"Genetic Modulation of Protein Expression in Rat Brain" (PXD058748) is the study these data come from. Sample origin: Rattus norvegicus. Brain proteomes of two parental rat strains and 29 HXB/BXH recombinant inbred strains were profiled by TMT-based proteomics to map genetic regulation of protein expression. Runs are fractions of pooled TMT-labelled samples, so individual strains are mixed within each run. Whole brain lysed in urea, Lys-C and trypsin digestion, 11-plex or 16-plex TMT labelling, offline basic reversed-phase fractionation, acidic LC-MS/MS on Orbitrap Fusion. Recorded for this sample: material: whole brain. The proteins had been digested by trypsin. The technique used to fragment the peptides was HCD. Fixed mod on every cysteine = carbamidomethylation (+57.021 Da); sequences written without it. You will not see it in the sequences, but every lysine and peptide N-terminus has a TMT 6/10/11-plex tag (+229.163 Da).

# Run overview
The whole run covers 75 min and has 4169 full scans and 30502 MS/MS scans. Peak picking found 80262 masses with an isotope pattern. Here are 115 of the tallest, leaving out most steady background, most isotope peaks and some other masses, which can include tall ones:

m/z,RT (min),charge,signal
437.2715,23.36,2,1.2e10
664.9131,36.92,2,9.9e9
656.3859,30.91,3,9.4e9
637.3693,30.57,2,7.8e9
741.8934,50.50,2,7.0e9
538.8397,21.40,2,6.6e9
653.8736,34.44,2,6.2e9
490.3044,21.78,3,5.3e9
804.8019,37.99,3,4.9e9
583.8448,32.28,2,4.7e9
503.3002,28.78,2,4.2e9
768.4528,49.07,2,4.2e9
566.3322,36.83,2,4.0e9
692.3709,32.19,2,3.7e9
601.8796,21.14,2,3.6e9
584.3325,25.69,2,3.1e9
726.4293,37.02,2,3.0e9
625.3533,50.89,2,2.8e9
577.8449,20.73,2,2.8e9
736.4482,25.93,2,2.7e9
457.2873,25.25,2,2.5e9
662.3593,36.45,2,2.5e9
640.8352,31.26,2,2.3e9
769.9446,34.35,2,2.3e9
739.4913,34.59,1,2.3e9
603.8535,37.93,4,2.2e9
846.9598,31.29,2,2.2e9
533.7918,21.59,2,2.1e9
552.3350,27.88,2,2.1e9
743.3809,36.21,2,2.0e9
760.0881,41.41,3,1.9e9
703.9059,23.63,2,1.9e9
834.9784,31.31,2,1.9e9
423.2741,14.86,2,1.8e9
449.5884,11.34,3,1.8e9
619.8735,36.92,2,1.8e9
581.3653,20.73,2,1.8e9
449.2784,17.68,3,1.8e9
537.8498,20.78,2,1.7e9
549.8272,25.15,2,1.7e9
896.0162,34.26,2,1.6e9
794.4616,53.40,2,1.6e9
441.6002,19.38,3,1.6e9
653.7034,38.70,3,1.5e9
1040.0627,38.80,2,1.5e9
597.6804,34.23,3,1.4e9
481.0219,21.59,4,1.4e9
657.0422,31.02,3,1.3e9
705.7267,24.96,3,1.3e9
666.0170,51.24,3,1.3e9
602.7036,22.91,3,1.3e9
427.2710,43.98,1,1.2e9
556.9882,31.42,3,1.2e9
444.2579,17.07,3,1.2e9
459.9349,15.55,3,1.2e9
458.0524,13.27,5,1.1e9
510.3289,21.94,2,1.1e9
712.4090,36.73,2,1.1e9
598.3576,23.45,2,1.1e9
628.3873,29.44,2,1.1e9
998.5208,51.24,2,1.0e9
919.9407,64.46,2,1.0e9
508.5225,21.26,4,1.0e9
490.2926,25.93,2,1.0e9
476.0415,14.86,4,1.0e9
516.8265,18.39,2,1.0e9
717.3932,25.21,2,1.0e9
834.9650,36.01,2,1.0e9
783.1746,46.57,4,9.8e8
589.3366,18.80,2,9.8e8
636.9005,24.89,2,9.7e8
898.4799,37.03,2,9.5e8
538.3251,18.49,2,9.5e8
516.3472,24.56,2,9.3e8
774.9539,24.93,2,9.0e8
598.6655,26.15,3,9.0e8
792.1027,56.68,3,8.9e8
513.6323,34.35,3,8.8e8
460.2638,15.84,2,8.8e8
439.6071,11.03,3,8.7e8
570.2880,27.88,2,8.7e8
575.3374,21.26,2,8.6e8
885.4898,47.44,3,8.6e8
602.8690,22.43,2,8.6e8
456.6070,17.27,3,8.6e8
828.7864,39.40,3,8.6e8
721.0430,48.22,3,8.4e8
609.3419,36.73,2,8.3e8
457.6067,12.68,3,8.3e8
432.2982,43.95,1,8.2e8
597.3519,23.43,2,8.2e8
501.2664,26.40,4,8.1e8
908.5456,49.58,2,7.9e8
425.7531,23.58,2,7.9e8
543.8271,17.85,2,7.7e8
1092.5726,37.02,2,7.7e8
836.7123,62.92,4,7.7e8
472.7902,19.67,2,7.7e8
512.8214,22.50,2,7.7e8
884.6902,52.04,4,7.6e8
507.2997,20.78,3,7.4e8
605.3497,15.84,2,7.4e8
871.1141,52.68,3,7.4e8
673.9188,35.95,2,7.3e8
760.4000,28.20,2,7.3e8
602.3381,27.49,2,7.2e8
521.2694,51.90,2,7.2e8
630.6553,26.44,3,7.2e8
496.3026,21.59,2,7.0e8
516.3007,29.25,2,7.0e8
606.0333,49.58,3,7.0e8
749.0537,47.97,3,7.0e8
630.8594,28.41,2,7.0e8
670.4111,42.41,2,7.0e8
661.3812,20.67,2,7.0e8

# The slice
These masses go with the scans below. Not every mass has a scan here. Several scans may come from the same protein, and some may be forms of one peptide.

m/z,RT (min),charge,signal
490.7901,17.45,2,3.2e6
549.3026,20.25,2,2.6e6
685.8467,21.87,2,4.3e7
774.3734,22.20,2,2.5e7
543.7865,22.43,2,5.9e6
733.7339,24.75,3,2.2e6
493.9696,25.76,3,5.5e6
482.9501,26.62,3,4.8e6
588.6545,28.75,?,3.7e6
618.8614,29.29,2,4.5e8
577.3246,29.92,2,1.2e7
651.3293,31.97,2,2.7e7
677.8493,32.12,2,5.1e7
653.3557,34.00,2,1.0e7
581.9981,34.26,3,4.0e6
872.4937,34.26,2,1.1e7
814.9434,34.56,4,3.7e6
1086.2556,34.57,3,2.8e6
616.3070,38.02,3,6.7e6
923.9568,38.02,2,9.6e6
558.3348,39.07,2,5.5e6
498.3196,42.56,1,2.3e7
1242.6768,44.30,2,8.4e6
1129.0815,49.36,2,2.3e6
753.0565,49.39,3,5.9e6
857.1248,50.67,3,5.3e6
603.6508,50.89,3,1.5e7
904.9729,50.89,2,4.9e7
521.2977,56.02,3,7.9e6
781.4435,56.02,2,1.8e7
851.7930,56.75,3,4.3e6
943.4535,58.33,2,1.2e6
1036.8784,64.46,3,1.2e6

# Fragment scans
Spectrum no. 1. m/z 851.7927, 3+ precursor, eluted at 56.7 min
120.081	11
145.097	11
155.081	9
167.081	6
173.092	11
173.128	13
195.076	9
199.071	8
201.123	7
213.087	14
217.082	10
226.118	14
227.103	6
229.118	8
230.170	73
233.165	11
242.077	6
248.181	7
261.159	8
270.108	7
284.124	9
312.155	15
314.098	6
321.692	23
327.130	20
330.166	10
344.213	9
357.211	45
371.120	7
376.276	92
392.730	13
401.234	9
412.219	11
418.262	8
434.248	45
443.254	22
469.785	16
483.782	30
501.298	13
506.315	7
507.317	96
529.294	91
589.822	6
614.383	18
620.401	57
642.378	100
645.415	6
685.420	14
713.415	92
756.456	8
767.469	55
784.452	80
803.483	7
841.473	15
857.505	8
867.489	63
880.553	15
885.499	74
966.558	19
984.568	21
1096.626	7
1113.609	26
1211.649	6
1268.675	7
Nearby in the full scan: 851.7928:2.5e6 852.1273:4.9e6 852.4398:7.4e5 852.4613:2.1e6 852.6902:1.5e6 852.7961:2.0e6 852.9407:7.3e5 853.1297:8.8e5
Fragment assignments: {"376.276": "y1", "507.317": "y2", "620.401": "y3", "767.469": "y4", "880.553": "y5", "1096.626": "y7", "1211.649": "y8", "1268.675": "y9", "344.213": "b1", "401.234": "b2", "529.294": "b3", "642.378": "b4", "713.415": "b5", "784.452": "b6", "885.499": "b7", "984.568": "b8", "1113.609": "b9", "867.489": "b7-H2O", "966.558": "b8-H2O", "501.298": "a3", "614.383": "a4", "685.420": "a5", "756.456": "a6", "857.505": "a7", "145.097": "internal AT-CO", "155.081": "internal AT-H2O", "173.092": "internal AT", "173.128": "internal TV-CO", "199.071": "internal SE-H2O", "201.123": "internal TV", "217.082": "internal SE", "229.118": "internal VE", "233.165": "internal LF-CO", "261.159": "internal LF", "312.155": "internal TVE-H2O", "330.166": "internal TVE", "357.211": "internal LAAT", "120.081": "F immonium", "230.170": "whole tag"}
Assignment: NGQLAATVETAGDSELFLMK, high
Protein: Fascin (Fscn1, P85845)

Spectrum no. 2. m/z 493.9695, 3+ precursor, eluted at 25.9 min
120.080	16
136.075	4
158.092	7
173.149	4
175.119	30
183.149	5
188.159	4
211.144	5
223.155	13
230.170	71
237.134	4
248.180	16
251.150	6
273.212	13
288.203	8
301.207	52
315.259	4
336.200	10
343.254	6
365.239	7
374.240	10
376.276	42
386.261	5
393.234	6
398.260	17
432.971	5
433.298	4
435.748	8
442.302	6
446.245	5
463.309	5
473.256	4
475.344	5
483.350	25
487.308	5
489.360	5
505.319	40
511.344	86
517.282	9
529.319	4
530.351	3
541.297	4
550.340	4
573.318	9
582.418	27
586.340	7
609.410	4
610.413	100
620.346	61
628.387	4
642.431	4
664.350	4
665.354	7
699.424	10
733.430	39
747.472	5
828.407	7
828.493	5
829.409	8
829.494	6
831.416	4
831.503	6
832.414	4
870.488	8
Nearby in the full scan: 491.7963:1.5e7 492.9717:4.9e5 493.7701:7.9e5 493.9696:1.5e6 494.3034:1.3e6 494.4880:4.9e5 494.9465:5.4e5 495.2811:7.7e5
Fragment assignments: {"376.276": "y1", "505.319": "y2", "620.346": "y3", "733.430": "y4", "870.488": "y5", "435.748": "y5++", "301.207": "b1", "398.260": "b2", "511.344": "b3", "610.413": "b4", "747.472": "b5", "374.240": "b5++", "487.308": "y2-H2O", "273.212": "a1", "483.350": "a3", "582.418": "a4", "183.149": "internal PI-CO", "211.144": "internal PI", "223.155": "internal HI-CO", "237.134": "internal VH", "251.150": "internal HI", "230.170": "whole tag"}
Assignment: APIVHIDEK, high
Protein: Nuclear pore membrane glycoprotein 210 (Nup210, P11654)

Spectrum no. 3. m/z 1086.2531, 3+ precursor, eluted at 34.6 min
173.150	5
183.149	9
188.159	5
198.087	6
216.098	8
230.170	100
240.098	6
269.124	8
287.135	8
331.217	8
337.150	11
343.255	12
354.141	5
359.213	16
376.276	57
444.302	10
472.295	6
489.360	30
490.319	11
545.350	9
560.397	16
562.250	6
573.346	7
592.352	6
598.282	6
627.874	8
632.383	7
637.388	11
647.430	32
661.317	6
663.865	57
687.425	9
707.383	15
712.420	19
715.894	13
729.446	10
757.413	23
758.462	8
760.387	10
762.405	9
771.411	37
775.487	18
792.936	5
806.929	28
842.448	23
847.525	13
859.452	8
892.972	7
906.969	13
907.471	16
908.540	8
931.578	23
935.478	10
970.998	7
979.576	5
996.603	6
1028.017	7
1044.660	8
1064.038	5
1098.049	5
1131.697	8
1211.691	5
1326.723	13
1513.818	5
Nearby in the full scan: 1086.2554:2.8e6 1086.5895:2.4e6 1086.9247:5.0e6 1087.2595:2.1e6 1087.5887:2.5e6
Fragment assignments: {"376.276": "y1", "489.360": "y2", "560.397": "y3", "647.430": "y4", "775.487": "y5", "931.578": "y7", "1044.660": "y8", "1131.697": "y9", "359.213": "b1", "472.295": "b2", "573.346": "b3", "729.446": "b4", "996.603": "b7", "1211.691": "b9", "1326.723": "b10", "663.865": "b10++", "707.383": "b11++", "771.411": "b12++", "806.929": "b13++", "842.448": "b14++", "906.969": "b15++", "935.478": "b16++", "970.998": "b17++", "1028.017": "b19++", "758.462": "y5-NH3", "712.420": "b4-NH3", "908.540": "b6-NH3", "979.576": "b7-NH3", "762.405": "b12-H2O++", "1098.049": "b21-H2O++", "331.217": "a1", "444.302": "a2", "545.350": "a3", "198.087": "internal SQ-H2O", "216.098": "internal SQ", "269.124": "internal ASQ-H2O", "287.135": "internal ASQ", "598.282": "internal PVASQD", "230.170": "whole tag", "907.471": "b15++ isotope"}
Assignment: ELTRPVASQDSQAAEGAGGASLGVQSALK, high
Protein: KN motif and ankyrin repeat domain-containing protein 2 (Kank2, D3ZD05)

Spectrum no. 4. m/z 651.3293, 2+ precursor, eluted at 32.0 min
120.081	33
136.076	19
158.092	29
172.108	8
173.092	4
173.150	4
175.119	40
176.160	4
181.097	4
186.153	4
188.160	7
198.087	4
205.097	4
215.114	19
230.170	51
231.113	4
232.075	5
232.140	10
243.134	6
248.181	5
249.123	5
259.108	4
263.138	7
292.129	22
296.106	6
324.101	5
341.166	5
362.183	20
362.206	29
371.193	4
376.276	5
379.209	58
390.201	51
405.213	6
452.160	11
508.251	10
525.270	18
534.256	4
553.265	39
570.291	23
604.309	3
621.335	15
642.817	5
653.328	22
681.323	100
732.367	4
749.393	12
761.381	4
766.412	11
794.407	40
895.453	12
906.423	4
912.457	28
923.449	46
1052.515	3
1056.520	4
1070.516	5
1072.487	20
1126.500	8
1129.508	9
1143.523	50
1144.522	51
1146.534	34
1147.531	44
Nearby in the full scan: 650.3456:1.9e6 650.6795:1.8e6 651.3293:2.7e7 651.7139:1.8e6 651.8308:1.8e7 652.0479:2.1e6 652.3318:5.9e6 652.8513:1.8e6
Fragment assignments: {"175.119": "y1", "232.140": "y2", "379.209": "y3", "508.251": "y4", "621.335": "y5", "749.393": "y6", "912.457": "y7", "390.201": "b1", "553.265": "b2", "681.323": "b3", "794.407": "b4", "923.449": "b5", "1070.516": "b6", "158.092": "y1-NH3", "215.114": "y2-NH3", "362.183": "y3-NH3", "604.309": "y5-NH3", "732.367": "y6-NH3", "906.423": "b5-NH3", "1052.515": "b6-H2O", "362.206": "a1", "525.270": "a2", "653.328": "a3", "766.412": "a4", "895.453": "a5", "642.817": "p-NH3++", "205.097": "internal FG", "243.134": "internal LE", "292.129": "internal YQ", "371.193": "internal QLE", "405.213": "internal YQL", "534.256": "internal YQLE", "120.081": "F immonium", "136.076": "Y immonium", "230.170": "whole tag"}
Assignment: CYQLEFGR, high
Protein: Annexin (Anxa7, F7F6D1)

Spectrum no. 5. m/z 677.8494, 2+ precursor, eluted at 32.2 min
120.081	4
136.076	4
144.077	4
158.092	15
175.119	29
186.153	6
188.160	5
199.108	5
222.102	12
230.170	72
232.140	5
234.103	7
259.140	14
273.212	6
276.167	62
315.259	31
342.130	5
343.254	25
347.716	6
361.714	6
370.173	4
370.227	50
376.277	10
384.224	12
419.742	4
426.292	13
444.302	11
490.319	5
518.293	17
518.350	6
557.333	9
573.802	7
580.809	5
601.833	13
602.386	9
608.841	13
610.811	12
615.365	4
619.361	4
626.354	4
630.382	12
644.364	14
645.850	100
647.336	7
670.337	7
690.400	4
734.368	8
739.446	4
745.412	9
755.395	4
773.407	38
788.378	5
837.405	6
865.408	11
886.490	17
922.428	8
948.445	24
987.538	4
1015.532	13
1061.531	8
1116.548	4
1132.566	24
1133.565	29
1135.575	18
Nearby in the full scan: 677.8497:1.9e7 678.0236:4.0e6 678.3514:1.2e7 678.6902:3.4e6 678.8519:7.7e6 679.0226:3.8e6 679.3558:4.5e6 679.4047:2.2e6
Fragment assignments: {"175.119": "y1", "276.167": "y2", "518.293": "y4", "647.336": "y5", "734.368": "y6", "865.408": "y7", "343.254": "b1", "837.405": "b5", "158.092": "y1-NH3", "259.140": "y2-NH3", "948.445": "y8-CH4SO", "426.292": "b2-CH4SO", "557.333": "b3-CH4SO", "644.364": "b4-CH4SO", "773.407": "b5-CH4SO", "886.490": "b6-CH4SO", "1015.532": "b7-CH4SO", "1061.531": "b7-H2O", "315.259": "a1", "645.850": "p-CH4SO++", "230.170": "whole tag"}
Assignment: LM(+15.99)MSELETR, fairly high or LMM(+15.99)SELETR, very low
Too few site-determining ions to place the modification firmly.
Protein: Adenylate kinase 4, mitochondrial (Ak4, Q9WUS0)

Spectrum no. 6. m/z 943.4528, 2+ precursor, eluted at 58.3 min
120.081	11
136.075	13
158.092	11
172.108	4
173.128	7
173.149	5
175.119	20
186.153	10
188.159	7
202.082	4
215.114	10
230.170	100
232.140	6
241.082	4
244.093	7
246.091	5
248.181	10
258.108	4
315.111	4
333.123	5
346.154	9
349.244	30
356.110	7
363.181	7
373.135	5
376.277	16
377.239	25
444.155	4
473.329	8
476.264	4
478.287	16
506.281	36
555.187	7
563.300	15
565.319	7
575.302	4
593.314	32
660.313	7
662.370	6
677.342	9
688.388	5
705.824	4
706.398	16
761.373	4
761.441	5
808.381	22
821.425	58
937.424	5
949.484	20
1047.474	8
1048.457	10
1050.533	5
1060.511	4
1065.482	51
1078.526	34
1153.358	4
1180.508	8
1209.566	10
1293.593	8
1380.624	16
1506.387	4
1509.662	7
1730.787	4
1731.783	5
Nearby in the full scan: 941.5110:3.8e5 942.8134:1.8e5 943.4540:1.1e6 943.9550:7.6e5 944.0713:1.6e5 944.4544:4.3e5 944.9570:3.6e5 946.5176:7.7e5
Fragment assignments: {"175.119": "y1", "232.140": "y2", "363.181": "y3", "476.264": "y4", "563.300": "y5", "677.342": "y6", "808.381": "y7", "937.424": "y8", "1065.482": "y9", "1180.508": "y10", "1293.593": "y11", "1380.624": "y12", "1509.662": "y13", "377.239": "b1", "506.281": "b2", "593.314": "b3", "706.398": "b4", "821.425": "b5", "949.484": "b6", "1078.526": "b7", "1209.566": "b8", "158.092": "y1-NH3", "215.114": "y2-NH3", "346.154": "y3-NH3", "660.313": "y6-NH3", "1047.474": "y9-H2O", "1048.457": "y9-NH3", "575.302": "b3-H2O", "688.388": "b4-H2O", "1060.511": "b7-H2O", "349.244": "a1", "478.287": "a2", "565.319": "a3", "1050.533": "a7", "202.082": "internal NS", "244.093": "internal DQ", "246.091": "internal MN", "258.108": "internal QE", "315.111": "internal MNS-H2O", "333.123": "internal MNS", "373.135": "internal DQE", "120.081": "F immonium", "230.170": "whole tag"}
Assignment: FESLDQEMNSLMGR, high
Protein: Spectrin, beta, non-erythrocytic 4 (Sptbn4, A0A0G2K677)

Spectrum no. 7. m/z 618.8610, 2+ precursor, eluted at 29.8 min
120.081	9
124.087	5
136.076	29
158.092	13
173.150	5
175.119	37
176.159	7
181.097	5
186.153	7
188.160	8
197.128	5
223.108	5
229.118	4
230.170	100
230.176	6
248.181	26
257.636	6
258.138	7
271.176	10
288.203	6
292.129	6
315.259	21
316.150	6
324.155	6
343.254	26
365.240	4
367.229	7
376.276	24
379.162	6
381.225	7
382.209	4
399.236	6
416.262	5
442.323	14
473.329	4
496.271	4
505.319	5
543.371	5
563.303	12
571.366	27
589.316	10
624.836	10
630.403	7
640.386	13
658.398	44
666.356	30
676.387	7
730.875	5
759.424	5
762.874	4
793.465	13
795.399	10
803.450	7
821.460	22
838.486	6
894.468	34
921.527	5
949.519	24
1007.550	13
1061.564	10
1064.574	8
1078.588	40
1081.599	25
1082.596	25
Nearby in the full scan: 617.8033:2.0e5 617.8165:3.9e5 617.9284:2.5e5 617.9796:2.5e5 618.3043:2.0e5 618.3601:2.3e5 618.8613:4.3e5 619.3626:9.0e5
Fragment assignments: {"175.119": "y1", "288.203": "y2", "416.262": "y3", "666.356": "y5", "795.399": "y6", "894.468": "y7", "343.254": "b1", "442.323": "b2", "571.366": "b3", "658.398": "b4", "821.460": "b5", "949.519": "b6", "158.092": "y1-NH3", "271.176": "y2-NH3", "399.236": "y3-NH3", "640.386": "b4-H2O", "803.450": "b5-H2O", "315.259": "a1", "543.371": "a3", "630.403": "a4", "793.465": "a5", "921.527": "a6", "229.118": "internal VE", "292.129": "internal YQ", "316.150": "internal VES", "379.162": "internal SYQ", "136.076": "Y immonium", "230.170": "whole tag"}
Assignment: IVESYQIR, high
Protein: Contactin-1 (Cntn1, Q63198)

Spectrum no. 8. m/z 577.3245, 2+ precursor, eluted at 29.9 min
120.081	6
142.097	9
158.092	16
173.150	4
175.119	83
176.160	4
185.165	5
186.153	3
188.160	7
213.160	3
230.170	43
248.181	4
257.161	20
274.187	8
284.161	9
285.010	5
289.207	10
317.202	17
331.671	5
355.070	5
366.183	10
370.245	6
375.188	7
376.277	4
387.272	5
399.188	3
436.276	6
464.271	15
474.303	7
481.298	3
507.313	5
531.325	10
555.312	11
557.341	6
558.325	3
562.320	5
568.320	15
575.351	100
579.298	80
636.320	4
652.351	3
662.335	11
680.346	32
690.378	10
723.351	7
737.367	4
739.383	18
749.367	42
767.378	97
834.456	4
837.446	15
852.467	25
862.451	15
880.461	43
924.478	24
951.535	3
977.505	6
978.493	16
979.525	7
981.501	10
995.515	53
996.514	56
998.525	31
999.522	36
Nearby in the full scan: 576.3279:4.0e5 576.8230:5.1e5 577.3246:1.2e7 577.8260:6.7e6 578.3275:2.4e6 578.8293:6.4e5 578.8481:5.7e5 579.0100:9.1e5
Fragment assignments: {"175.119": "y1", "274.187": "y2", "387.272": "y3", "474.303": "y4", "575.351": "y5", "690.378": "y6", "837.446": "y7", "317.202": "b1", "464.271": "b2", "579.298": "b3", "680.346": "b4", "767.378": "b5", "880.461": "b6", "979.525": "b7", "158.092": "y1-NH3", "257.161": "y2-NH3", "370.245": "y3-NH3", "557.341": "y5-H2O", "558.325": "y5-NH3", "662.335": "b4-H2O", "749.367": "b5-H2O", "862.451": "b6-H2O", "289.207": "a1", "436.276": "a2", "652.351": "a4", "739.383": "a5", "852.467": "a6", "951.535": "a7", "568.320": "p-H2O++", "185.165": "internal LV-CO", "213.160": "internal LV", "120.081": "F immonium", "230.170": "whole tag"}
Assignment: SFDTSLVR, high
Protein: Renin receptor (Atp6ap2, Q6AXS4)

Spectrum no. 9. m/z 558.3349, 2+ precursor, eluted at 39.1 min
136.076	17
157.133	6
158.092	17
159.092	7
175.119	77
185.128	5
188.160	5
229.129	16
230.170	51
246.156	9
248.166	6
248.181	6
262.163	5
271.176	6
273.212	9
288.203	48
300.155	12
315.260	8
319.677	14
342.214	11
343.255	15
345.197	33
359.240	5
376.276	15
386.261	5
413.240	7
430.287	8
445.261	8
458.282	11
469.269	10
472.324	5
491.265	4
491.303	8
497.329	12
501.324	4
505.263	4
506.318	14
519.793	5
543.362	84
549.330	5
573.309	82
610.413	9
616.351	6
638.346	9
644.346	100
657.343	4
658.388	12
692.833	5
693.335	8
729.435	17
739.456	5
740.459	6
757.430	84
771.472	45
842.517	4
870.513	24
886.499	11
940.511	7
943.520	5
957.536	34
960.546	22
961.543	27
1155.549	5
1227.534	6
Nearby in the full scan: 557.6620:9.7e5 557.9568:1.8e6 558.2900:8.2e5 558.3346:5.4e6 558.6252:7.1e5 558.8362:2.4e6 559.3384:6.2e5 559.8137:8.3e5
Fragment assignments: {"175.119": "y1", "246.156": "y2", "359.240": "y3", "472.324": "y4", "543.362": "y5", "658.388": "y6", "771.472": "y7", "345.197": "b1", "458.282": "b2", "573.309": "b3", "644.346": "b4", "757.430": "b5", "870.513": "b6", "158.092": "y1-NH3", "229.129": "y2-NH3", "342.214": "y3-NH3", "430.287": "a2", "616.351": "a4", "729.435": "a5", "842.517": "a6", "549.330": "p-H2O++", "157.133": "internal AL-CO", "185.128": "internal AL", "300.155": "internal IDA", "413.240": "internal IDAL", "230.170": "whole tag"}
Assignment: DIDALLAR, high
Protein: Guanine nucleotide-binding protein subunit alpha-12 (Gna12, Q63210)

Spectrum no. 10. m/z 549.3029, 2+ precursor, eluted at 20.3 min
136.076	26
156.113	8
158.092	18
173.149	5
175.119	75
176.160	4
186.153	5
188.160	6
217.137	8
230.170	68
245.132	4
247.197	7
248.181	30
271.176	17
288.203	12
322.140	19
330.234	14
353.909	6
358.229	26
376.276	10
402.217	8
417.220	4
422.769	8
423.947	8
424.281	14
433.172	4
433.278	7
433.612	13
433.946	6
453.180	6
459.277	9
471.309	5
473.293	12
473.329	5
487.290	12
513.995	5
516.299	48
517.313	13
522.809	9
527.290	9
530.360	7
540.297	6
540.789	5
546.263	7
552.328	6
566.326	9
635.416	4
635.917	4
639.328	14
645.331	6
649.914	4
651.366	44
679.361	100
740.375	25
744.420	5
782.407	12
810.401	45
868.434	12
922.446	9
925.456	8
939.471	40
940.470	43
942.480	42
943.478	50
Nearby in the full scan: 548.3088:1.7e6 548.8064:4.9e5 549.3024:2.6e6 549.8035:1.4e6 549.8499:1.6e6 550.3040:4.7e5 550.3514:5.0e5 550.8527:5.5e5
Fragment assignments: {"175.119": "y1", "288.203": "y2", "639.328": "y5", "740.375": "y6", "358.229": "b1", "459.277": "b2", "516.299": "b3", "679.361": "b4", "810.401": "b5", "158.092": "y1-NH3", "271.176": "y2-NH3", "402.217": "y3-NH3", "330.234": "a1", "651.366": "a4", "782.407": "a5", "540.297": "p-H2O++", "540.789": "p-NH3++", "217.137": "internal ML-CO", "245.132": "internal ML", "322.140": "internal TGY", "453.180": "internal TGYM", "136.076": "Y immonium", "230.170": "whole tag"}
Assignment: QTGYMLR, high
Protein: Nodal modulator 1 (Nomo1, D3ZSA9)

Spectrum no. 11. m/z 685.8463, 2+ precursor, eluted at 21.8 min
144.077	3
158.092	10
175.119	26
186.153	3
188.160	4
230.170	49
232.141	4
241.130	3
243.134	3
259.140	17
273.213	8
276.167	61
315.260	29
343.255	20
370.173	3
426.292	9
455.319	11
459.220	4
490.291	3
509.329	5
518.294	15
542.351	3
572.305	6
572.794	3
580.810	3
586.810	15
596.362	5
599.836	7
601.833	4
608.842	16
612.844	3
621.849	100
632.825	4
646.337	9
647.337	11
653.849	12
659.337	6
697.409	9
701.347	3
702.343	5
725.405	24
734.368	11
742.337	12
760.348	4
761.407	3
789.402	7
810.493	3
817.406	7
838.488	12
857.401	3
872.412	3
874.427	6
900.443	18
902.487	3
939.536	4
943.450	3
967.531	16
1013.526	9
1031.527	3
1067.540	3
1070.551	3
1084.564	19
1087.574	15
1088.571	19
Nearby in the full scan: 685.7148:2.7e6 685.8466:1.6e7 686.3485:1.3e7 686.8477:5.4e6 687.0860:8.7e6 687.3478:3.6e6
Relative to scan 5, this peptide measures about 15.99 Da heavier. The peaks in common include that scan's b1, y1, y2, y4, y5 and y6.
Fragment assignments: {"175.119": "y1", "276.167": "y2", "518.294": "y4", "647.337": "y5", "734.368": "y6", "343.255": "b1", "490.291": "b2", "158.092": "y1-NH3", "259.140": "y2-NH3", "817.406": "y7-CH4SO", "426.292": "b2-CH4SO", "789.402": "b5-CH4SO", "902.487": "b6-CH4SO", "1031.527": "b7-CH4SO", "315.260": "a1", "653.849": "p-CH4SO++", "230.170": "whole tag"}
Assignment: LM(+15.99)M(+15.99)SELETR, high
Protein: Adenylate kinase 4, mitochondrial (Ak4, Q9WUS0)

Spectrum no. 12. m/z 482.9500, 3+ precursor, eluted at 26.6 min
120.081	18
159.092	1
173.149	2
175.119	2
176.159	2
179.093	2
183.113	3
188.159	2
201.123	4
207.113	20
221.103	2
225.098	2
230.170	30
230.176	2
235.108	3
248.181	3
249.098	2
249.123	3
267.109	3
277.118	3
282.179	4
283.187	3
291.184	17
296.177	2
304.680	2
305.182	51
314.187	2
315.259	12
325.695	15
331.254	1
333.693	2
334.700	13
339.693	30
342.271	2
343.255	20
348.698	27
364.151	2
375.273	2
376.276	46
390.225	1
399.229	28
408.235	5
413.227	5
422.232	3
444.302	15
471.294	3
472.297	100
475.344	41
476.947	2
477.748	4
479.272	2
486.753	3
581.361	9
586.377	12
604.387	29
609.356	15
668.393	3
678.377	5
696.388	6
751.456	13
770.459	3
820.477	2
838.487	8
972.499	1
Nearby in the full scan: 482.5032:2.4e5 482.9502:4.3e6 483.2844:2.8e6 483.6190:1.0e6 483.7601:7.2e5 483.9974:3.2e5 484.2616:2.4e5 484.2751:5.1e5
Fragment assignments: {"376.276": "y1", "475.344": "y2", "604.387": "y3", "751.456": "y4", "838.487": "y5", "343.255": "b1", "472.297": "b2", "609.356": "b3", "305.182": "b3++", "696.388": "b4", "348.698": "b4++", "422.232": "b5++", "972.499": "b6", "486.753": "b6++", "586.377": "y3-H2O", "820.477": "y5-H2O", "479.272": "y6-H2O++", "296.177": "b3-H2O++", "678.377": "b4-H2O", "339.693": "b4-H2O++", "413.227": "b5-H2O++", "477.748": "b6-H2O++", "315.259": "a1", "444.302": "a2", "581.361": "a3", "668.393": "a4", "476.947": "p-H2O+++", "207.113": "internal SF-CO", "225.098": "internal HS", "235.108": "internal SF", "249.098": "internal EH-H2O", "249.123": "internal FE-CO", "267.109": "internal EH", "277.118": "internal FE", "364.151": "internal SFE", "120.081": "F immonium", "230.170": "whole tag"}
Assignment: IEHSFEVK, high
Protein: Alpha-1-macroglobulin (A1m, Q63041)

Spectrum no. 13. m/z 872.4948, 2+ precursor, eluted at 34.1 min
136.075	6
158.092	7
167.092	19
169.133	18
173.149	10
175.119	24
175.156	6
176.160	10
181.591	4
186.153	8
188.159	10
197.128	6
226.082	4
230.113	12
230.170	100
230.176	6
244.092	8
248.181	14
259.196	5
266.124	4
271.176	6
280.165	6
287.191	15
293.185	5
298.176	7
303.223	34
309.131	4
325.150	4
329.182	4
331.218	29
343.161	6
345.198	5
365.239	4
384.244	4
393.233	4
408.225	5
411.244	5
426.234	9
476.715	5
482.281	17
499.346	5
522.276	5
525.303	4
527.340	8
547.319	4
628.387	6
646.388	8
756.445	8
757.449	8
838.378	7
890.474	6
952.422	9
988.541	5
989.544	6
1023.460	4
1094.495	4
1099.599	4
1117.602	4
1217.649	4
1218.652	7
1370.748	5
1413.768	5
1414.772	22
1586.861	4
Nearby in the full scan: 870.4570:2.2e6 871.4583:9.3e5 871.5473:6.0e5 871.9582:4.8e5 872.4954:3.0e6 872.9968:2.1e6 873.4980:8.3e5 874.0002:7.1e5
Fragment assignments: {"175.119": "y1", "547.319": "y5", "646.388": "y6", "988.541": "y9", "1217.649": "y11", "1413.768": "y13", "331.218": "b1", "527.340": "b3", "628.387": "b4", "756.445": "b5", "158.092": "y1-NH3", "271.176": "y2-NH3", "303.223": "a1", "499.346": "a3", "280.165": "internal PVT-H2O", "298.176": "internal PVT", "325.150": "internal VNE-H2O", "329.182": "internal VTQ", "343.161": "internal VNE", "426.234": "internal PVTQ", "525.303": "internal PVTQV", "230.170": "whole tag", "989.544": "y9 isotope"}
Assignment: TPVTQVNEVTGTLR, high
Protein: Large ribosomal subunit protein mL49 (Mrpl49, A0A8I6AG94)

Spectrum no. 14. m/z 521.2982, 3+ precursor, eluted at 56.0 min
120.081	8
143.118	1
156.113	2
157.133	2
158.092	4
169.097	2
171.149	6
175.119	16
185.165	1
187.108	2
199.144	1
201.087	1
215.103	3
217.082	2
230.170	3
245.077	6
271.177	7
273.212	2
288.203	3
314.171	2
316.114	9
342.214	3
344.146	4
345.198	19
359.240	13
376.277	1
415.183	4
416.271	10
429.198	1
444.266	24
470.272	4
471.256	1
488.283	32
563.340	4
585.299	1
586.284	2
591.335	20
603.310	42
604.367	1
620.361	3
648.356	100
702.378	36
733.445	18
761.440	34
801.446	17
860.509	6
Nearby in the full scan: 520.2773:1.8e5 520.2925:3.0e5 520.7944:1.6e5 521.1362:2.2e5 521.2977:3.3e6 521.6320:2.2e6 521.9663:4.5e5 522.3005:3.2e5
Fragment assignments: {"175.119": "y1", "288.203": "y2", "359.240": "y3", "488.283": "y4", "603.310": "y5", "702.378": "y6", "801.446": "y7", "345.198": "b1", "444.266": "b2", "591.335": "b3", "648.356": "b4", "761.440": "b5", "860.509": "b6", "158.092": "y1-NH3", "271.177": "y2-NH3", "342.214": "y3-NH3", "470.272": "y4-H2O", "471.256": "y4-NH3", "585.299": "y5-H2O", "586.284": "y5-NH3", "416.271": "a2", "563.340": "a3", "620.361": "a4", "733.445": "a5", "171.149": "internal VV-CO", "187.108": "internal VD-CO", "199.144": "internal VV", "201.087": "internal EA", "215.103": "internal VD", "217.082": "internal DE-CO", "245.077": "internal DE", "314.171": "internal VVD", "316.114": "internal DEA", "344.146": "internal VDE", "415.183": "internal VDEA", "429.198": "internal DEAI", "120.081": "F immonium", "230.170": "whole tag"}
Assignment: DVFGIVVDEAIR, high
Protein: Cysteine sulfinic acid decarboxylase (Csad, Q64611)

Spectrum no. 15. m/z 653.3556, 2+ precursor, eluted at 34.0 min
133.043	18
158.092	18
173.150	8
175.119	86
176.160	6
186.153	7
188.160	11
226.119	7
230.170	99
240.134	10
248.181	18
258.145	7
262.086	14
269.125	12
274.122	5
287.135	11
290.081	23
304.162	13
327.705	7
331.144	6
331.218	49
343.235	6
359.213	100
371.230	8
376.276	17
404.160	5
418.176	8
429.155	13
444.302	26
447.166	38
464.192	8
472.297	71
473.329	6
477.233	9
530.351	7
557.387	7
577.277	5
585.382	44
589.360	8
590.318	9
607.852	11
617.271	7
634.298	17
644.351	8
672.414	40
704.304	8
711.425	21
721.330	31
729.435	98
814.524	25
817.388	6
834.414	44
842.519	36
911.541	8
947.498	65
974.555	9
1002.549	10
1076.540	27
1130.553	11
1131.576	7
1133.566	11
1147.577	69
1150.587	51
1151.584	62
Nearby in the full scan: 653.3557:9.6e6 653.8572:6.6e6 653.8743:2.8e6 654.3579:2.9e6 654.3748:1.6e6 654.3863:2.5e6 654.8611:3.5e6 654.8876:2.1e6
Fragment assignments: {"175.119": "y1", "304.162": "y2", "464.192": "y3", "577.277": "y4", "634.298": "y5", "721.330": "y6", "834.414": "y7", "947.498": "y8", "359.213": "b1", "472.297": "b2", "585.382": "b3", "672.414": "b4", "729.435": "b5", "842.519": "b6", "1002.549": "b7", "158.092": "y1-NH3", "287.135": "y2-NH3", "447.166": "y3-NH3", "617.271": "y5-NH3", "704.304": "y6-NH3", "817.388": "y7-NH3", "711.425": "b5-H2O", "331.218": "a1", "444.302": "a2", "557.387": "a3", "814.524": "a6", "974.555": "a7", "644.351": "p-H2O++", "240.134": "internal LSG-H2O", "258.145": "internal LSG", "262.086": "internal CE-CO", "274.122": "internal LC", "290.081": "internal CE", "331.144": "internal GLC", "371.230": "internal ILSG", "418.176": "internal SGLC", "133.043": "C(cam) immonium", "230.170": "whole tag"}
Assignment: EILSGLCER, high
Protein: Regulator of G-protein signaling 12 (Rgs12, O08774)

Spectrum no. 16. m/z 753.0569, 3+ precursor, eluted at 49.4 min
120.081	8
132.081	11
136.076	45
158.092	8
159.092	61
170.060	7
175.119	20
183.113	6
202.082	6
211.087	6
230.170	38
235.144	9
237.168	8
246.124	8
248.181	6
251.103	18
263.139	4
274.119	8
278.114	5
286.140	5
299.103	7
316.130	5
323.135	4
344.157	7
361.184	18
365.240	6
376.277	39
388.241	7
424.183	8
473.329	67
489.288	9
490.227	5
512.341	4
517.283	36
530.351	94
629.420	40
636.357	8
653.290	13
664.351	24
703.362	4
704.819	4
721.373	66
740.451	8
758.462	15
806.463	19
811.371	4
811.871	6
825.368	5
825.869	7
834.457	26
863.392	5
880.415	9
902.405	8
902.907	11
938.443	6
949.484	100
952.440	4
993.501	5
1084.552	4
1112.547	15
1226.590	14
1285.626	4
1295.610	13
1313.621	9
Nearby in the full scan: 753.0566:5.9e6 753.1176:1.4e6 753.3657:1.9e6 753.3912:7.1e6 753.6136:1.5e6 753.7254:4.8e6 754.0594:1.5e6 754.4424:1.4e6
Fragment assignments: {"376.277": "y1", "473.329": "y2", "237.168": "y2++", "530.351": "y3", "629.420": "y4", "758.462": "y5", "388.241": "b2", "517.283": "b3", "664.351": "b4", "721.373": "b5", "834.457": "b6", "949.484": "b7", "1112.547": "b8", "1226.590": "b9", "1313.621": "b10", "512.341": "y3-H2O", "740.451": "y5-H2O", "703.362": "b5-H2O", "1295.610": "b10-H2O", "489.288": "a3", "636.357": "a4", "806.463": "a6", "1084.552": "a8", "1285.626": "a10", "202.082": "internal NS", "246.124": "internal SW-CO", "274.119": "internal SW", "278.114": "internal YN", "286.140": "internal GID", "316.130": "internal WE", "120.081": "F immonium", "136.076": "Y immonium", "159.092": "W immonium", "230.170": "whole tag"}
Assignment: GTEFGIDYNSWEVGPK, high
Protein: Protein AAR2 homolog (Aar2, A0A0G2K0P7)

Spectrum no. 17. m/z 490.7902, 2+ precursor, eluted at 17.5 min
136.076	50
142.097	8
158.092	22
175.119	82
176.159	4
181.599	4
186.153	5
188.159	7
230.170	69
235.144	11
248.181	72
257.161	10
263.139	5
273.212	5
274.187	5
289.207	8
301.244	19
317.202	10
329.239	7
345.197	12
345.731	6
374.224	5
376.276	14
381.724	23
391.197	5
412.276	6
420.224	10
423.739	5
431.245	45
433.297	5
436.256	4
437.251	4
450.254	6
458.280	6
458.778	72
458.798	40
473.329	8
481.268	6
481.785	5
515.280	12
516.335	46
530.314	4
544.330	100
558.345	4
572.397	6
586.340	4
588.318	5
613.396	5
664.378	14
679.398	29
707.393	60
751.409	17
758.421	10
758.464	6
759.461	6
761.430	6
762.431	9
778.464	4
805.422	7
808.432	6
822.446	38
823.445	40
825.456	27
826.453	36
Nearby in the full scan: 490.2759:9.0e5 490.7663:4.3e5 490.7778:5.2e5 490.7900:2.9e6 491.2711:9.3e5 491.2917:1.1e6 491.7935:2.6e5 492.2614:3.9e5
Fragment assignments: {"175.119": "y1", "274.187": "y2", "437.251": "y3", "664.378": "y6", "317.202": "b1", "374.224": "b2", "431.245": "b3", "544.330": "b4", "707.393": "b5", "158.092": "y1-NH3", "257.161": "y2-NH3", "420.224": "y3-NH3", "289.207": "a1", "516.335": "a4", "679.398": "a5", "481.785": "p-H2O++", "391.197": "internal GGLY", "136.076": "Y immonium", "230.170": "whole tag"}
Assignment: SGGLYVR, high
Protein: CST complex subunit CTC1 (Ctc1, A0A8I6AE77)

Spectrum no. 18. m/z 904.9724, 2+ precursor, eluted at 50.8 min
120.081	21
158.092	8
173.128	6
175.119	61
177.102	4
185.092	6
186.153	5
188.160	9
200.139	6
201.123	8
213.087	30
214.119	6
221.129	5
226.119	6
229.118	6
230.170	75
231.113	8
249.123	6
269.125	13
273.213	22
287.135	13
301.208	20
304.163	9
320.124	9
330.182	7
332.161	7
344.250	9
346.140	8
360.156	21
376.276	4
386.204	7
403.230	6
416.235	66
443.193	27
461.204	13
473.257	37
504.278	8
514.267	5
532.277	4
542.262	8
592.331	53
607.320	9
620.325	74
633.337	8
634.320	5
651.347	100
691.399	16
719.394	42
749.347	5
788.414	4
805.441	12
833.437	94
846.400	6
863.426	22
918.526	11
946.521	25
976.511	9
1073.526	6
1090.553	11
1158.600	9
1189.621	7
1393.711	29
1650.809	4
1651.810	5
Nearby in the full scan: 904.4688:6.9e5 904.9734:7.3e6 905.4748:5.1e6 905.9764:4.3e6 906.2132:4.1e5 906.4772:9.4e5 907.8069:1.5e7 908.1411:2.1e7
Fragment assignments: {"175.119": "y1", "304.163": "y2", "403.230": "y3", "504.278": "y4", "651.347": "y5", "863.426": "y7", "976.511": "y8", "1090.553": "y9", "1189.621": "y10", "1393.711": "y12", "301.208": "b1", "416.235": "b2", "473.257": "b3", "620.325": "b4", "719.394": "b5", "833.437": "b6", "946.521": "b7", "1158.600": "b9", "158.092": "y1-NH3", "287.135": "y2-NH3", "386.204": "y3-NH3", "633.337": "y5-H2O", "634.320": "y5-NH3", "749.347": "y6-NH3", "846.400": "y7-NH3", "1073.526": "y9-NH3", "273.213": "a1", "592.331": "a4", "691.399": "a5", "805.441": "a6", "918.526": "a7", "173.128": "internal TV-CO", "185.092": "internal PD-CO", "201.123": "internal TV", "213.087": "internal PD", "214.119": "internal VN", "221.129": "internal FT-CO", "229.118": "internal VE", "231.113": "internal FT-H2O", "249.123": "internal FT", "320.124": "internal DGF", "360.156": "internal PDF", "461.204": "internal PDFT", "120.081": "F immonium", "230.170": "whole tag"}
Assignment: ADGFVNLPDFTVER, high
Protein: Interactor protein for cytohesin exchange factors 1 (Ipcef1, Q80VL0)

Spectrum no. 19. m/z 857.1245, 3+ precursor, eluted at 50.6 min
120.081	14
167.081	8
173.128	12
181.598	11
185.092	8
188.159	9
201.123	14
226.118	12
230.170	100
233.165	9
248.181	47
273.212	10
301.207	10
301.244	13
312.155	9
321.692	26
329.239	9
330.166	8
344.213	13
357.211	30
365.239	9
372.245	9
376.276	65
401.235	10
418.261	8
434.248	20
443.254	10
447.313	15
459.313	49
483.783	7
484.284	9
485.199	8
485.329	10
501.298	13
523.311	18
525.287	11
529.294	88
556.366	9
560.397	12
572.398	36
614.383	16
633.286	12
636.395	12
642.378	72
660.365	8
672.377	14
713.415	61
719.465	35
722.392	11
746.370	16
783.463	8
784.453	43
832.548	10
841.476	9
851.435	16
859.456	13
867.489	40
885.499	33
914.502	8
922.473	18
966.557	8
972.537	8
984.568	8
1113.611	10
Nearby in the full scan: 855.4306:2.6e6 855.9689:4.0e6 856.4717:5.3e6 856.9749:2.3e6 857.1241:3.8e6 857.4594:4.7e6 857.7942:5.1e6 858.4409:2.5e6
Compared with scan 1, the neutral mass is about 16.00 Da heavier. The peaks in common include that scan's b3, b4, b5, b6, b7, b8, b9 and y1. Moved by the same mass: scan 1's y2 to 523.311, y3 to 636.395, y4 to 783.463.
Fragment assignments: {"376.276": "y1", "523.311": "y2", "636.395": "y3", "783.463": "y4", "344.213": "b1", "401.235": "b2", "529.294": "b3", "642.378": "b4", "713.415": "b5", "784.453": "b6", "885.499": "b7", "984.568": "b8", "1113.611": "b9", "459.313": "y2-CH4SO", "572.398": "y3-CH4SO", "719.465": "y4-CH4SO", "832.548": "y5-CH4SO", "867.489": "b7-H2O", "966.557": "b8-H2O", "501.298": "a3", "614.383": "a4", "173.128": "internal TV-CO", "201.123": "internal TV", "312.155": "internal TVE-H2O", "330.166": "internal TVE", "357.211": "internal LAAT", "120.081": "F immonium", "230.170": "whole tag"}
Assignment: NGQLAATVETAGDSELFLM(+15.99)K, high
Protein: Fascin (Fscn1, P85845)

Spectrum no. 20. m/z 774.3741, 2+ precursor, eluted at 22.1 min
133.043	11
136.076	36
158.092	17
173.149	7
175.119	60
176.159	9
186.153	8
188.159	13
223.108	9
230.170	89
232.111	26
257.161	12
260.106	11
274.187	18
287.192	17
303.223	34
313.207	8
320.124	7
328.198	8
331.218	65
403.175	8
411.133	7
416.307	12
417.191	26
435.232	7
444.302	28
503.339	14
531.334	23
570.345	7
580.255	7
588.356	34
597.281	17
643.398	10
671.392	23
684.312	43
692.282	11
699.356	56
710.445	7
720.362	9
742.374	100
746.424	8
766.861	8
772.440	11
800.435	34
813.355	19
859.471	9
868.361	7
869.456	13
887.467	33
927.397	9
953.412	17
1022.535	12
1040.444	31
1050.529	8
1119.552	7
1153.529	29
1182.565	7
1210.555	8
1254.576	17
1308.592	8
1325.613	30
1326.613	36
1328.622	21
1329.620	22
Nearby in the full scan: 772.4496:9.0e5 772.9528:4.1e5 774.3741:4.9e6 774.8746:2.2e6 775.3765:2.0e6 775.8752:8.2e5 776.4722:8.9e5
Fragment assignments: {"175.119": "y1", "274.187": "y2", "597.281": "y4", "684.312": "y5", "813.355": "y6", "331.218": "b1", "444.302": "b2", "531.334": "b3", "588.356": "b4", "158.092": "y1-NH3", "257.161": "y2-NH3", "417.191": "y3-NH3", "580.255": "y4-NH3", "953.412": "y8-CH4SO", "1040.444": "y9-CH4SO", "1153.529": "y10-CH4SO", "570.345": "b4-H2O", "671.392": "b5-CH4SO", "800.435": "b6-CH4SO", "887.467": "b7-CH4SO", "1050.529": "b8-CH4SO", "1210.555": "b9-CH4SO", "303.223": "a1", "416.307": "a2", "503.339": "a3", "742.374": "p-CH4SO++", "411.133": "internal SYC", "133.043": "C(cam) immonium", "136.076": "Y immonium", "230.170": "whole tag"}
Assignment: TLSGM(+15.99)ESYCVR, high
Protein: T-complex protein 1 subunit delta (Cct4, Q7TPB1)

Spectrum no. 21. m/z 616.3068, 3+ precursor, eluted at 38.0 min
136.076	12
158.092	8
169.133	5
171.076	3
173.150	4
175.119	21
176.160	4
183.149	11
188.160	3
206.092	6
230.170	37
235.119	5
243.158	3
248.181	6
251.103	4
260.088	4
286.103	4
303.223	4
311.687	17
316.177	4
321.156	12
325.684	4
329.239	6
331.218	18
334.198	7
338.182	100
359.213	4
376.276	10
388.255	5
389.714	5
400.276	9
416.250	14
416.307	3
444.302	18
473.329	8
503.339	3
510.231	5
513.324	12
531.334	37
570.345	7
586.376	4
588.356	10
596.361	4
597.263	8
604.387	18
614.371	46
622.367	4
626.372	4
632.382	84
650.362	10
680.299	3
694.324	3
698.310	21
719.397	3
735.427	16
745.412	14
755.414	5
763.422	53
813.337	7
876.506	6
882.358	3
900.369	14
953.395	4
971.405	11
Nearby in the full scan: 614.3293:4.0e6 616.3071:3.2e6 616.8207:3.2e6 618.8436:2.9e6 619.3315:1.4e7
Fragment assignments: {"175.119": "y1", "338.182": "y2", "510.231": "y4", "597.263": "y5", "698.310": "y6", "813.337": "y7", "900.369": "y8", "971.405": "y9", "331.218": "b1", "444.302": "b2", "531.334": "b3", "632.382": "b4", "763.422": "b5", "876.506": "b6", "158.092": "y1-NH3", "321.156": "y2-NH3", "680.299": "y6-H2O", "882.358": "y8-H2O", "953.395": "y9-H2O", "513.324": "b3-H2O", "614.371": "b4-H2O", "745.412": "b5-H2O", "303.223": "a1", "416.307": "a2", "503.339": "a3", "604.387": "a4", "735.427": "a5", "260.088": "internal SGD", "136.076": "Y immonium", "230.170": "whole tag"}
Assignment: TLSTMIASDTSGDYR, high
Protein: Annexin (Anxa7, F7F6D1)

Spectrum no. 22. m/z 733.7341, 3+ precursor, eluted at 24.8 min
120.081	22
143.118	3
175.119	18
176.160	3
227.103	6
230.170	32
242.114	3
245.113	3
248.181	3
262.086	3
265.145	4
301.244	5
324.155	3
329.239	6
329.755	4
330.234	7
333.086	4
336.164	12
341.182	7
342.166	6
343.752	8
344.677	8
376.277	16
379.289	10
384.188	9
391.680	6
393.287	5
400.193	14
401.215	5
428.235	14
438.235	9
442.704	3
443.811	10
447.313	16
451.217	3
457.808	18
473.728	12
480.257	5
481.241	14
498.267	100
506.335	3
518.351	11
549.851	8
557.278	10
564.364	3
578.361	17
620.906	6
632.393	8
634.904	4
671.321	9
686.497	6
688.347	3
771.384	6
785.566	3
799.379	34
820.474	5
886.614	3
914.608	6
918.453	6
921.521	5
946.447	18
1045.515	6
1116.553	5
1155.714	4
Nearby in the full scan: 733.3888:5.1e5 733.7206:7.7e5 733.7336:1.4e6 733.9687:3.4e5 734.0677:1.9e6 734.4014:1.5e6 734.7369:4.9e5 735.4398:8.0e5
Fragment assignments: {"175.119": "y1", "401.215": "y3", "498.267": "y4", "329.239": "b1", "686.497": "b2", "343.752": "b2++", "785.566": "b3", "393.287": "b3++", "914.608": "b4", "457.808": "b4++", "506.335": "b5++", "549.851": "b6++", "1155.714": "b7", "578.361": "b7++", "634.904": "b8++", "384.188": "y3-NH3", "480.257": "y4-H2O", "481.241": "y4-NH3", "301.244": "a1", "886.614": "a4", "242.114": "internal PSG", "324.155": "internal PPE", "333.086": "internal CGD", "230.170": "whole tag"}
Assignment: VKVEPSGITCGDPPER, high
Protein: Netrin G2 (Ntng2, A0A8I5ZVI0)

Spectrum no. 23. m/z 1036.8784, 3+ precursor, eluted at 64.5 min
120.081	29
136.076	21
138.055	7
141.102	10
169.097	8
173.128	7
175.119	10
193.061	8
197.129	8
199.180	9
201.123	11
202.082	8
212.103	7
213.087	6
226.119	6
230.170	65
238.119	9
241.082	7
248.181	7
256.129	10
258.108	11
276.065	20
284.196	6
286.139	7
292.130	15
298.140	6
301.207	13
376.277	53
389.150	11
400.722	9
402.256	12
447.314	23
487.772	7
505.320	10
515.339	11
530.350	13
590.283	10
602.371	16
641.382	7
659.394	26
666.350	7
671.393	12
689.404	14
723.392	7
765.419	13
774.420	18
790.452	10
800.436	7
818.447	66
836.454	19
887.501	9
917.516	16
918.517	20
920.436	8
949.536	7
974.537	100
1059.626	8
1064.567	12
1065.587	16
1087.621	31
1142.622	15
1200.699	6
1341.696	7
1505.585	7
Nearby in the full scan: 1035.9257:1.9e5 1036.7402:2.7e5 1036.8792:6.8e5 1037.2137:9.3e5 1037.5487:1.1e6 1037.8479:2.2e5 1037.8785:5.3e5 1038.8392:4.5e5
Fragment assignments: {"376.277": "y1", "447.314": "y2", "723.392": "y4", "301.207": "b1", "402.256": "b2", "515.339": "b3", "602.371": "b4", "689.404": "b5", "818.447": "b6", "917.516": "b7", "974.537": "b8", "1087.621": "b9", "1200.699": "b10", "530.350": "y3-CH4SO", "659.394": "y4-CH4SO", "774.420": "y5-CH4SO", "887.501": "y6-CH4SO", "1142.622": "y9-CH4SO", "671.393": "b5-H2O", "800.436": "b6-H2O", "790.452": "a6", "1059.626": "a9", "238.119": "internal PAS-H2O", "256.129": "internal PAS", "284.196": "internal GII", "286.139": "internal EVG", "389.150": "internal ICD", "230.170": "whole tag"}
Assignment: ATLSSEVGIIICDISNPASLDEM(+15.99)AK, high
Protein: Saccharopine dehydrogenase-like oxidoreductase (Sccpdh, Q6AY30)

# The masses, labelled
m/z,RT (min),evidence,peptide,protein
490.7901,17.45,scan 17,SGGLYVR,Ctc1
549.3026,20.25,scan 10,QTGYMLR,Nomo1
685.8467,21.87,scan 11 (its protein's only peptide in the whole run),LM(+15.99)M(+15.99)SELETR,Ak4 (rests on one peptide)
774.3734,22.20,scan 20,TLSGM(+15.99)ESYCVR,Cct4
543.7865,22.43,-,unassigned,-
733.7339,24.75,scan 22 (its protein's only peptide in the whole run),VKVEPSGITCGDPPER,Ntng2 (rests on one peptide)
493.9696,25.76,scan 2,APIVHIDEK,Nup210
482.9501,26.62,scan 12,IEHSFEVK,A1m
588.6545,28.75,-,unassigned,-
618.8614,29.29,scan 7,IVESYQIR,Cntn1
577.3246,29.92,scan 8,SFDTSLVR,Atp6ap2
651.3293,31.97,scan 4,CYQLEFGR,Anxa7
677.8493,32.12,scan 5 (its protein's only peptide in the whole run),LM(+15.99)MSELETR (site uncertain),Ak4 (rests on one peptide)
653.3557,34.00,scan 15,EILSGLCER,Rgs12
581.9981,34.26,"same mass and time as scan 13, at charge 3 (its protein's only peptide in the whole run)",TPVTQVNEVTGTLR,Mrpl49 (rests on one peptide)
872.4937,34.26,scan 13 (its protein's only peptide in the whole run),TPVTQVNEVTGTLR,Mrpl49 (rests on one peptide)
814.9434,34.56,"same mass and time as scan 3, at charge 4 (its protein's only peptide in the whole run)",ELTRPVASQDSQAAEGAGGASLGVQSALK,Kank2 (rests on one peptide)
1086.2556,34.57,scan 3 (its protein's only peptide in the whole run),ELTRPVASQDSQAAEGAGGASLGVQSALK,Kank2 (rests on one peptide)
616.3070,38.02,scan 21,TLSTMIASDTSGDYR,Anxa7
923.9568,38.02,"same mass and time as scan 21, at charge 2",TLSTMIASDTSGDYR,Anxa7
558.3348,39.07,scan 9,DIDALLAR,Gna12
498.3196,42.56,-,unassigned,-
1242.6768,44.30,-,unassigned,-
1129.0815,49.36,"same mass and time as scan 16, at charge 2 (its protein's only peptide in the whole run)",GTEFGIDYNSWEVGPK,Aar2 (rests on one peptide)
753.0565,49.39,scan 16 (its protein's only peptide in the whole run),GTEFGIDYNSWEVGPK,Aar2 (rests on one peptide)
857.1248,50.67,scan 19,NGQLAATVETAGDSELFLM(+15.99)K,Fscn1
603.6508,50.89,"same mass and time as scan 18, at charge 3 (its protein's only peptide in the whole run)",ADGFVNLPDFTVER,Ipcef1 (rests on one peptide)
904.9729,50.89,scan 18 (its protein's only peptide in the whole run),ADGFVNLPDFTVER,Ipcef1 (rests on one peptide)
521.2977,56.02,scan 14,DVFGIVVDEAIR,Csad
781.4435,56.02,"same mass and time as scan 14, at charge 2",DVFGIVVDEAIR,Csad
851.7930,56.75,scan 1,NGQLAATVETAGDSELFLMK,Fscn1
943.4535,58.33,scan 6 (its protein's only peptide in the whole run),FESLDQEMNSLMGR,Sptbn4 (rests on one peptide)
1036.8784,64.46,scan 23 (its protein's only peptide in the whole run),ATLSSEVGIIICDISNPASLDEM(+15.99)AK,Sccpdh (rests on one peptide)

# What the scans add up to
- Scans 4 and 21: 2 peptides of Annexin (Anxa7, F7F6D1). These scans cover residues 307-314 and 474-488 of its 497 residues.